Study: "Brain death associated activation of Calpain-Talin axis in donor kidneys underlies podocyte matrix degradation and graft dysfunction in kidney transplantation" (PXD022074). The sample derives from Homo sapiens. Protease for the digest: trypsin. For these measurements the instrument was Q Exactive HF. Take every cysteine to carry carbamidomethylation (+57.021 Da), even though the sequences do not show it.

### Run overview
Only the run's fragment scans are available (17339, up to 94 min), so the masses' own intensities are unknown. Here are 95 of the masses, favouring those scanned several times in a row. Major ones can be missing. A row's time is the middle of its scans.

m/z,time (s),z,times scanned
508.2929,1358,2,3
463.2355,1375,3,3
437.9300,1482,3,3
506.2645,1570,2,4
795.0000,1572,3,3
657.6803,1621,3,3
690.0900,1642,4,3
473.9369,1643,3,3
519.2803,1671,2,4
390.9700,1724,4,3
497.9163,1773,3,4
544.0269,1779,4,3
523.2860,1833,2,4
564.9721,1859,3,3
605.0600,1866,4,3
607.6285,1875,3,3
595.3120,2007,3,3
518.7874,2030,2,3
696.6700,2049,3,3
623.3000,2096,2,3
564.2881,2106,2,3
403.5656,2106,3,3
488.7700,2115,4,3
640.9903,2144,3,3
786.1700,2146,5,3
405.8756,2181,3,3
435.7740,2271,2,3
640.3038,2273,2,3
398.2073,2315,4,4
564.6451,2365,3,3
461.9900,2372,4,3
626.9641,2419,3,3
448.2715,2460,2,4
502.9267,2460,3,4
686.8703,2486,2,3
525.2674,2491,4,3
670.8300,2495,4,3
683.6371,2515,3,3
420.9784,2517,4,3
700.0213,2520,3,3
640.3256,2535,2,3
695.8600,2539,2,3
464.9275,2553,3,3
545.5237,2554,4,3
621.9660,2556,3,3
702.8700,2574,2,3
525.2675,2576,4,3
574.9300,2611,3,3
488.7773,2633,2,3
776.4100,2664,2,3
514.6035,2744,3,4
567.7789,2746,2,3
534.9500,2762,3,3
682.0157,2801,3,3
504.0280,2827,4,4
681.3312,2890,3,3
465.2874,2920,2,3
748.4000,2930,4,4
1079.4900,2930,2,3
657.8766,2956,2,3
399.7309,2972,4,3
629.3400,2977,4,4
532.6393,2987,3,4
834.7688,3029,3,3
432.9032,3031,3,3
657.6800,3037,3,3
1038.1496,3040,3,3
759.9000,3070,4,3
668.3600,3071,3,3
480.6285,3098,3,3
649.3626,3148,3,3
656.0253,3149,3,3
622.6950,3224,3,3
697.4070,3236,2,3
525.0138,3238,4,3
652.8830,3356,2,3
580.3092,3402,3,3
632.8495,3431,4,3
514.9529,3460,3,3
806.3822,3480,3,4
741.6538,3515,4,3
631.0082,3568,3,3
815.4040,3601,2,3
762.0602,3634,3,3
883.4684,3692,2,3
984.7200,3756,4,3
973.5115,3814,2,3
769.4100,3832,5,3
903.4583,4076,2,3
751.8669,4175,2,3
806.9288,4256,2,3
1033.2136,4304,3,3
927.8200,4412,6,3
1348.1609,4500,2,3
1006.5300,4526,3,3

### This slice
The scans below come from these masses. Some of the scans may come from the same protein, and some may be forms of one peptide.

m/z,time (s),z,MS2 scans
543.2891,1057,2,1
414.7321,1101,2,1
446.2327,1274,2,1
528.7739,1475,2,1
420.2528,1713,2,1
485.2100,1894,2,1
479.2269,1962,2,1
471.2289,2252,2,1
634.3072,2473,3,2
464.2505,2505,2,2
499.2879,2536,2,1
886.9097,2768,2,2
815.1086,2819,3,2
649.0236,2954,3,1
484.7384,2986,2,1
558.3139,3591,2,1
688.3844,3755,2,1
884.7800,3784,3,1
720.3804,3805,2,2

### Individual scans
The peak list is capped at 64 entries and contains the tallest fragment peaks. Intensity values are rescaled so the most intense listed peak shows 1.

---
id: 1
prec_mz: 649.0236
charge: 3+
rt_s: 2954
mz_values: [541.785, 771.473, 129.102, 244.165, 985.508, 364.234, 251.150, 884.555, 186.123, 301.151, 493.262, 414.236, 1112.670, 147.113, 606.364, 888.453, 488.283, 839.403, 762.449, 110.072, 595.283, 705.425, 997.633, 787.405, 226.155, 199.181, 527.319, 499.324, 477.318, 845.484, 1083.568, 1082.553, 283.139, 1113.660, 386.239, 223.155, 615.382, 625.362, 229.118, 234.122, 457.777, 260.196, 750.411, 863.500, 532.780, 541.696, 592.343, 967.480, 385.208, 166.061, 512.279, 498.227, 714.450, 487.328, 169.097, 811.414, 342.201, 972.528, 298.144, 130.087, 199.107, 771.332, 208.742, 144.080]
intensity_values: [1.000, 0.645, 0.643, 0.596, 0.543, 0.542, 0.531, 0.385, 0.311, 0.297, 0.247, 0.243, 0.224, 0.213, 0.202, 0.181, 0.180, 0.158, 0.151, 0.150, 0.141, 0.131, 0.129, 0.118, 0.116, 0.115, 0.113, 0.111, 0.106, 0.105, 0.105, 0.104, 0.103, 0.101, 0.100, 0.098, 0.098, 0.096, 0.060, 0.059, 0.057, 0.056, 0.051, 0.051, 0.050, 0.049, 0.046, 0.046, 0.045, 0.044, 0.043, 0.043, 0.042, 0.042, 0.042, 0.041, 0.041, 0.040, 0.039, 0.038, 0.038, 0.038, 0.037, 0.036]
Annotated peaks: {"147.113": "y1+", "244.165": "y2+", "488.283": "y4+", "787.405": "y7+", "888.453": "y8+", "985.508": "y9+", "493.262": "y9++", "1082.553": "y10+", "541.785": "y10++", "251.150": "b2+", "364.234": "b3+", "477.318": "b4+", "606.364": "b5+", "705.425": "b6+", "762.449": "b7+", "863.500": "b8+", "129.102": "y1-H2O+", "130.087": "y1-NH3+", "226.155": "y2-H2O+", "532.780": "y10-H2O++", "845.484": "b8-H2O+", "223.155": "a2+", "199.107": "internal-TP", "229.118": "internal-EV", "342.201": "internal-IEV", "498.227": "internal-PTGNQ", "595.283": "internal-PPTGNQ", "110.072": "immonium H"}
Rank 1: LHIIEVGTPPTGNQPFPK
How sure: 99%
Other candidates: -

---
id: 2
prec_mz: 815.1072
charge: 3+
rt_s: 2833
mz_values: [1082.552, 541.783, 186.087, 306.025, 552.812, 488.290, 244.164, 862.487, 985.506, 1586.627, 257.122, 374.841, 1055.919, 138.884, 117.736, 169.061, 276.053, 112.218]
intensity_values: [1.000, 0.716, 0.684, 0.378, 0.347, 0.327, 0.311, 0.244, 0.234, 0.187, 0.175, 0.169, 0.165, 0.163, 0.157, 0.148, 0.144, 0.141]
Compared with scan 1, the neutral mass is about 498.25 Da heavier. Shared peaks include that scan's y2+, y4+, y9+, y10+ and y10++. Shifted by that mass: scan 1's b3+ to 862.487 (b9+ here).
Annotated peaks: {"244.164": "y2+", "488.290": "y4+", "985.506": "y9+", "1082.552": "y10+", "541.783": "y10++", "186.087": "b2+", "257.122": "b3+", "862.487": "b9+", "552.812": "b11++", "169.061": "b2-NH3+"}
Rank 1: GQAGGKLHIIEVGTPPTGNQPFPK
How sure: 90%
Other candidates: -

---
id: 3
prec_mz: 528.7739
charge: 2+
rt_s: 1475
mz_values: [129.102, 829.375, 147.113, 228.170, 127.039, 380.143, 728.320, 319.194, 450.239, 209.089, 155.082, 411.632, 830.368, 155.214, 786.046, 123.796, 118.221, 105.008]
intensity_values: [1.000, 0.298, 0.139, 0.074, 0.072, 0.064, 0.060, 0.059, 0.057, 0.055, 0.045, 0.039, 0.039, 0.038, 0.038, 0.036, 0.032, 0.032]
Annotated peaks: {"147.113": "y1+", "319.194": "y3+", "450.239": "y4+", "728.320": "y6+", "829.375": "y7+", "228.170": "b2+", "129.102": "y1-H2O+", "380.143": "internal-TYD"}
Rank 1: VKTYDMTAK
How sure: 99%
Other candidates: -

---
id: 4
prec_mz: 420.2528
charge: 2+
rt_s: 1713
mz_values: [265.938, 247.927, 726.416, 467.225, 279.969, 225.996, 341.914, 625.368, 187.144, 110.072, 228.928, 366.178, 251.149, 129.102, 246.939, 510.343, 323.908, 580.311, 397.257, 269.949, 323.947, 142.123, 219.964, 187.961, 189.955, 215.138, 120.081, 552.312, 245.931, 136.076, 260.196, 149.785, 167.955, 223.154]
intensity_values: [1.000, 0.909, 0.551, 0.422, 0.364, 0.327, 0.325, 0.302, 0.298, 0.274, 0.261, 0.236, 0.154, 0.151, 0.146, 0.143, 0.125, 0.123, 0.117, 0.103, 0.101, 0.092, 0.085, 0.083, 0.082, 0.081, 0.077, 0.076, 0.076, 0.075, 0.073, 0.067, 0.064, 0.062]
Annotated peaks: {"260.196": "y2+", "397.257": "y3+", "510.343": "y4+", "625.368": "y5+", "726.416": "y6+", "215.138": "b2+", "580.311": "b5+", "129.102": "y1-H2O+", "187.144": "a2+", "552.312": "a5+", "366.178": "internal-DIH", "467.225": "internal-TDIH", "110.072": "immonium H"}
Rank 1: ITDIHIK
How sure: 99%
Other candidates: -

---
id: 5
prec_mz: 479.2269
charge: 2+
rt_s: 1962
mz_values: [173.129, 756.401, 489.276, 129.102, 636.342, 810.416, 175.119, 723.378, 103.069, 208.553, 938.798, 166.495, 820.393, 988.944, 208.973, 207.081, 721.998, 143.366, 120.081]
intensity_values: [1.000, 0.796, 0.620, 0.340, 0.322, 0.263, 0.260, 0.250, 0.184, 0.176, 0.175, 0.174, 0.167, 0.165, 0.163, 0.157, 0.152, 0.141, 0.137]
Annotated peaks: {"175.119": "y1+", "489.276": "y4+", "636.342": "y5+", "723.378": "y6+", "810.416": "y7+", "207.081": "a2+", "120.081": "immonium F"}
Rank 1: M(+15.99)SSFNLSR
How sure: 99%
Other candidates: -

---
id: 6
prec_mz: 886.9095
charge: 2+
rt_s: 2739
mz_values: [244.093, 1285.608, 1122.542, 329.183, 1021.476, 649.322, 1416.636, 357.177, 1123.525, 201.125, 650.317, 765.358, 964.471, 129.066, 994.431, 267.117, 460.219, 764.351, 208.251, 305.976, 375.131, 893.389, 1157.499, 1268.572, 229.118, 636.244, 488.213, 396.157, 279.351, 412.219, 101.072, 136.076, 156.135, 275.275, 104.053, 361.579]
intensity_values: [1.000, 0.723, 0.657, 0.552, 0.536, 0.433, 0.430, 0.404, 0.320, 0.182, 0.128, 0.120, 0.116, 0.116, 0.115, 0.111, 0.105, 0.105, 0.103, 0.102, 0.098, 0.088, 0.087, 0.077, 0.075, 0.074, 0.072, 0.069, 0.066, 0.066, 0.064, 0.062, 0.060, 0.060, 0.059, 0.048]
Annotated peaks: {"649.322": "y4+", "764.351": "y5+", "964.471": "y7+", "1021.476": "y8+", "1122.542": "y9+", "1285.608": "y10+", "1416.636": "y11+", "765.358": "y12++", "129.066": "b2+", "244.093": "b3+", "357.177": "b4+", "488.213": "b5+", "1268.572": "y10-NH3+", "101.072": "a2+", "329.183": "a4+", "460.219": "a5+", "201.125": "internal-TV", "229.118": "internal-DI", "375.131": "internal-VDC", "396.157": "internal-MYT", "104.053": "immonium M", "136.076": "immonium Y"}
Rank 1: GADIMYTGTVDCWRK
How sure: 99%
Other candidates: -

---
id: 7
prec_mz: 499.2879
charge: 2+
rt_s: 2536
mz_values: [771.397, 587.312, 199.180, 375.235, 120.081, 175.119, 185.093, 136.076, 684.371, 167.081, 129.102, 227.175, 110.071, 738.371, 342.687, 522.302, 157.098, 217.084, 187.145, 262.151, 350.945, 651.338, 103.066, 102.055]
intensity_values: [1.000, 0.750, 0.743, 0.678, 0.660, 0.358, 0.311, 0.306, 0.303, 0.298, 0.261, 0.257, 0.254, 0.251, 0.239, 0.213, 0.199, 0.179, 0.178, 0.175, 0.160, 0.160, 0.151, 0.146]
Annotated peaks: {"175.119": "y1+", "262.151": "y2+", "375.235": "y3+", "587.312": "y5+", "684.371": "y6+", "342.687": "y6++", "771.397": "y7+", "227.175": "b2+", "199.180": "a2+", "157.098": "internal-SP-CO", "167.081": "internal-SP-H2O", "185.093": "internal-SP"}
Rank 1: ILSPPDISR
How sure: 99%
Other candidates: -

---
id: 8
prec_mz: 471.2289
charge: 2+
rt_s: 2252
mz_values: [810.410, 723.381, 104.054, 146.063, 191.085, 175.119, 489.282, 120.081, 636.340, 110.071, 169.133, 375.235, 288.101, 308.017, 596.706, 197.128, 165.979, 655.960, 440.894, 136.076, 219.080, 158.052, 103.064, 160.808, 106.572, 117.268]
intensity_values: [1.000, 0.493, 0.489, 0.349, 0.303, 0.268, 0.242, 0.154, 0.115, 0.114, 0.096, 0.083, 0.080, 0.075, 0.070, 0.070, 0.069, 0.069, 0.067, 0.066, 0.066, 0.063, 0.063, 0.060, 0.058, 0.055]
Against scan 5, this peptide measures about 16.00 Da lighter. Recurring here: that scan's y1+, y4+, y5+, y6+ and y7+.
Annotated peaks: {"175.119": "y1+", "375.235": "y3+", "489.282": "y4+", "636.340": "y5+", "723.381": "y6+", "810.410": "y7+", "219.080": "b2+", "288.101": "b3-H2O+", "191.085": "a2+", "104.054": "immonium M", "120.081": "immonium F"}
Rank 1: MSSFNLSR
How sure: 99%
Other candidates: -

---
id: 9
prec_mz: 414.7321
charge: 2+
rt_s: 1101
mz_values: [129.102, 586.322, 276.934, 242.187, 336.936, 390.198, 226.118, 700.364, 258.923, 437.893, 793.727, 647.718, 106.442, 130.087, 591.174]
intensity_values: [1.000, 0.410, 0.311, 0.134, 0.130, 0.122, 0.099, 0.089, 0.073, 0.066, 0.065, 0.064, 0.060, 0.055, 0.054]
Annotated peaks: {"390.198": "y3+", "586.322": "y5+", "700.364": "y6+", "129.102": "y1-H2O+", "130.087": "y1-NH3+", "226.118": "b2-NH3+"}
Rank 1: KNPVQDK
How sure: 99%
Other candidates: -

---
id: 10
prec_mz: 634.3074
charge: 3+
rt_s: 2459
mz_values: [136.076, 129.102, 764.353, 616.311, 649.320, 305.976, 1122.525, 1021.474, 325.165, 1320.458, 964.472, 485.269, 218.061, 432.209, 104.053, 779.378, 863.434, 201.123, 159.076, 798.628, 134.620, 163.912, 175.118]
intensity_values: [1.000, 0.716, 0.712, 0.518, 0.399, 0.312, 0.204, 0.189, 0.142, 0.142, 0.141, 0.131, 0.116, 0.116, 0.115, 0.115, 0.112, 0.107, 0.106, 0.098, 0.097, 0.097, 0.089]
Relative to scan 6, this peptide measures about 128.10 Da heavier. The peaks in common include that scan's y4+, y5+, y7+, y8+ and y9+. Shifted by that mass: scan 6's b4+ to 485.269 (b5+ here), b5+ to 616.311 (b6+ here).
Annotated peaks: {"649.320": "y4+", "325.165": "y4++", "764.353": "y5+", "863.434": "y6+", "432.209": "y6++", "964.472": "y7+", "1021.474": "y8+", "1122.525": "y9+", "485.269": "b5+", "616.311": "b6+", "779.378": "b7+", "129.102": "y1-H2O+", "159.076": "internal-TG", "201.123": "internal-TV", "104.053": "immonium M", "136.076": "immonium Y"}
Rank 1: KGADIMYTGTVDCWRK
How sure: 99%
Other candidates: -

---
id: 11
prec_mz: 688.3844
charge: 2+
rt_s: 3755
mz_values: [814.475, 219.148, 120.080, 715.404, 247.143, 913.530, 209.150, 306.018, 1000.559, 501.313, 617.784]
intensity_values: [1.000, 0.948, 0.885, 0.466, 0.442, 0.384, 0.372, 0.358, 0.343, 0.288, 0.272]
Annotated peaks: {"501.313": "y4+", "715.404": "y6+", "814.475": "y7+", "913.530": "y8+", "1000.559": "y9+", "247.143": "b2+", "219.148": "a2+", "120.080": "immonium F"}
Rank 1: VFESVVVDVLNR
How sure: 99%
Other candidates: -

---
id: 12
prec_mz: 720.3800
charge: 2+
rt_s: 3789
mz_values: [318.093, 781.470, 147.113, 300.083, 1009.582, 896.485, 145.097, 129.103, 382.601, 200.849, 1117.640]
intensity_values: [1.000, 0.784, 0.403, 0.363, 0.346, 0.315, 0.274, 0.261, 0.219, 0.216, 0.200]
Annotated peaks: {"147.113": "y1+", "781.470": "y6+", "1009.582": "y8+", "318.093": "b3+", "129.103": "y1-H2O+", "300.083": "b3-H2O+"}
Rank 1: DSDIIDFRLFAK
How sure: 90%
Other candidates: -

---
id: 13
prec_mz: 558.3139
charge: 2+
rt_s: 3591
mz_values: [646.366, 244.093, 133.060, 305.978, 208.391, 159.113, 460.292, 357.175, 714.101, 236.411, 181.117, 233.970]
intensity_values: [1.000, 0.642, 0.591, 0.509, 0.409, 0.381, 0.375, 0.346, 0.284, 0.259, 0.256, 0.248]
Annotated peaks: {"460.292": "y4+", "646.366": "y5+", "244.093": "b2+", "357.175": "b3+"}
Rank 1: DQLIWSVVR
How sure: 99%
Other candidates: -

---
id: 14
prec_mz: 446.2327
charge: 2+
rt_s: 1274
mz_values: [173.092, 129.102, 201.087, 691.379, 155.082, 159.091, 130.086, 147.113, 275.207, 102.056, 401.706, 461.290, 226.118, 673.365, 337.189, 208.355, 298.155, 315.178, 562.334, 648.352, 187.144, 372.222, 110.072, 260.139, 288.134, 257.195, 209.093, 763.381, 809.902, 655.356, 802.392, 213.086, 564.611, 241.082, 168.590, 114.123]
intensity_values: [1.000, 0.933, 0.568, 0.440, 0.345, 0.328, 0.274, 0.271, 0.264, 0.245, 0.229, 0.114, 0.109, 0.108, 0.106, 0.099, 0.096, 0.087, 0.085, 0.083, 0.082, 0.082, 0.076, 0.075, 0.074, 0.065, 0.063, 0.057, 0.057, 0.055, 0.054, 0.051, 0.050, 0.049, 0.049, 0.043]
Annotated peaks: {"147.113": "y1+", "275.207": "y2+", "461.290": "y3+", "562.334": "y4+", "691.379": "y5+", "201.087": "b2+", "129.102": "y1-H2O+", "130.086": "y1-NH3+", "257.195": "y2-H2O+", "673.365": "y5-H2O+", "337.189": "y5-H2O++", "401.706": "y6-H2O++", "173.092": "a2+", "260.139": "internal-TW-CO", "288.134": "internal-TW", "102.056": "immonium E", "159.091": "immonium W"}
Rank 1: AEETWKK
How sure: 99%
Other candidates: -

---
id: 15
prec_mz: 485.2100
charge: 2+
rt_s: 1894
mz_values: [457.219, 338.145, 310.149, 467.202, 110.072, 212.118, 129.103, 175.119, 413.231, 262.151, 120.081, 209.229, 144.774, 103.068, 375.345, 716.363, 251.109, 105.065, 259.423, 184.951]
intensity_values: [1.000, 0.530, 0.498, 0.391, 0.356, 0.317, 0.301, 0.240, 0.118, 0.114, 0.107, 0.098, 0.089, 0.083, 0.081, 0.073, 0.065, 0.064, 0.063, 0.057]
Annotated peaks: none
Rank 1: no reliable match

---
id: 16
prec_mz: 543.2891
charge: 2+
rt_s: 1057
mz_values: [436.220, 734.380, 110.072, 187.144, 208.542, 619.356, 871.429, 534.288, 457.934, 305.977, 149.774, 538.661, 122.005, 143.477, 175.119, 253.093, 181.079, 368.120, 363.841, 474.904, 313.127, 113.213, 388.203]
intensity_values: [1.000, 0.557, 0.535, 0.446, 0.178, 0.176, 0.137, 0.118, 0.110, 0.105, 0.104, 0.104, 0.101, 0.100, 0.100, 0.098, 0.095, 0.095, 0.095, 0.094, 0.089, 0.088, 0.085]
Annotated peaks: {"175.119": "y1+", "619.356": "y5+", "734.380": "y6+", "871.429": "y7+", "436.220": "y7++", "187.144": "a2+", "534.288": "prec-H2O++", "253.093": "internal-HD", "110.072": "immonium H"}
Rank 1: TIHDSTKQR
How sure: 99%
Other candidates: -

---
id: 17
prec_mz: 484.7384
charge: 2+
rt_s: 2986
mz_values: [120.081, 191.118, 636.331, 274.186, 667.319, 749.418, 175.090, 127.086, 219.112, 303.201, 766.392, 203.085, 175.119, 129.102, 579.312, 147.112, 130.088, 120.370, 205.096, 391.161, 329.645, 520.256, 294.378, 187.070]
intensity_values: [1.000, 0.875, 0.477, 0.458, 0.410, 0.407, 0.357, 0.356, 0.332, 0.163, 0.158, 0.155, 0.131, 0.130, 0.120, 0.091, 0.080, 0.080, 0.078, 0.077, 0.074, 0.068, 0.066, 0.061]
Annotated peaks: {"175.119": "y1+", "274.186": "y2+", "520.256": "y4+", "667.319": "y5+", "766.392": "y6+", "203.085": "b2+", "175.090": "a2+", "120.081": "immonium F"}
Rank 1: AMVFMDVR
How sure: 99%
Other candidates: -
Looks chimeric with: AFIGFEGVK, charge 2, m/z 484.27; its peaks: y1+ 147.112, b2+ 219.112, y3+ 303.201, y5+ 579.312, y6+ 636.331, y7+ 749.418

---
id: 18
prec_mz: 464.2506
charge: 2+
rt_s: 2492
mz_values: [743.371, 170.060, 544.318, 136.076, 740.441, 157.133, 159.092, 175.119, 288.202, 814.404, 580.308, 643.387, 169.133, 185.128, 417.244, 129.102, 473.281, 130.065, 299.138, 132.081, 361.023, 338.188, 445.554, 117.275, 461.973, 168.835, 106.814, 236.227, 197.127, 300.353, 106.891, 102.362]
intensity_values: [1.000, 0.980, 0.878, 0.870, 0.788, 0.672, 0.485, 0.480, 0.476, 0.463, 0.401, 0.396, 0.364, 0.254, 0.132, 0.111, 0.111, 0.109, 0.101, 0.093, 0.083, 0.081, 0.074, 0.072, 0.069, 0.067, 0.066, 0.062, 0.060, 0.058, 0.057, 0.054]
Annotated peaks: {"175.119": "y1+", "288.202": "y2+", "417.244": "y3+", "580.308": "y4+", "743.371": "y5+", "814.404": "y6+", "185.128": "b2+", "157.133": "a2+", "136.076": "immonium Y"}
Rank 1: LAYYEIR
How sure: 99%
Other candidates: -
Looks chimeric with: WPVAGQIR, charge 2, m/z 463.76; its peaks: y4+ 473.281, y5+ 544.318, y6+ 643.387, y7+ 740.441

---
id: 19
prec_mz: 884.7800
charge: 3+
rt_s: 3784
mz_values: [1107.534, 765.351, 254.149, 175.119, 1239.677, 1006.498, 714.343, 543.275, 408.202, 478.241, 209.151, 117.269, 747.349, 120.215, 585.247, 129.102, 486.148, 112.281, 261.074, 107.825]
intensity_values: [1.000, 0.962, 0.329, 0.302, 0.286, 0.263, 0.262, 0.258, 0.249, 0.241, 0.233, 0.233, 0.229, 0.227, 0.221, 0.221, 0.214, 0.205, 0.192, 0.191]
Annotated peaks: {"175.119": "y1+", "478.241": "y4+", "765.351": "y7+", "1006.498": "y9+", "1107.534": "y10+", "543.275": "b9++", "747.349": "y7-H2O+"}
Rank 1: QQKEEDTILVFNVTQLGTEATMR with an M+1 precursor
How sure: 60%
Other candidates: QQKEEDTILVFN(+0.98)VTQLGTEATMR [25%]; anything else [15%]

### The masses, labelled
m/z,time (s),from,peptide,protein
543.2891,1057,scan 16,TIHDSTKQR,VPS13C
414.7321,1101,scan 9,KNPVQDK,VPS13C
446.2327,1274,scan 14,AEETWKK,VPS13C
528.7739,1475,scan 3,VKTYDMTAK,VPS13C
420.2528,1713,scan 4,ITDIHIK,VPS13C
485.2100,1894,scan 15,unlabelled,-
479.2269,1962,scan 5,M(+15.99)SSFNLSR,VPS13C
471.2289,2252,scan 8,MSSFNLSR,VPS13C
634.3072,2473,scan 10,KGADIMYTGTVDCWRK,SLC25A6 (or a close relative)
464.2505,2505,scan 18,LAYYEIR,VPS13C
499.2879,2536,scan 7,ILSPPDISR,RNF213
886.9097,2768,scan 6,GADIMYTGTVDCWRK,SLC25A6 (or a close relative)
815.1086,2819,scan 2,GQAGGKLHIIEVGTPPTGNQPFPK,CLTC
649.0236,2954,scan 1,LHIIEVGTPPTGNQPFPK,CLTC
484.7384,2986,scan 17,AMVFMDVR,VPS13A
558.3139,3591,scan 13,DQLIWSVVR,VPS13C
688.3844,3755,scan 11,VFESVVVDVLNR,VPS13A
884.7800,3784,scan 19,QQKEEDTILVFNVTQLGTEATMR with an M+1 precursor (uncertain),VPS13C
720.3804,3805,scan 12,DSDIIDFRLFAK,VPS13C

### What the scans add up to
- Scans 1 and 2: 2 peptides of Clathrin heavy chain 1 (CLTC, Q00610). These scans cover residues 222-245 of its 1675 residues.
- Scans 3, 4, 5, 8, 9, 12, 13, 14, 16, 18 and 19: 10 peptides of Intermembrane lipid transfer protein VPS13C (VPS13C, Q709C8). These scans cover residues 198-204, 763-769, 927-949, 1078-1089, 1463-1471, 1522-1530, 2357-2363, 2857-2864, 3382-3388 and 3395-3403 of its 3753 residues.
- Scans 6 and 10: 2 peptides of ADP/ATP translocase 3 (SLC25A6, P12236). These scans cover residues 245-260 of its 298 residues. Each could also come from a close relative.
- Scans 11 and 17: 2 peptides of Intermembrane lipid transfer protein VPS13A (VPS13A, Q96RL7). These scans cover residues 2-13 and 753-760 of its 3174 residues.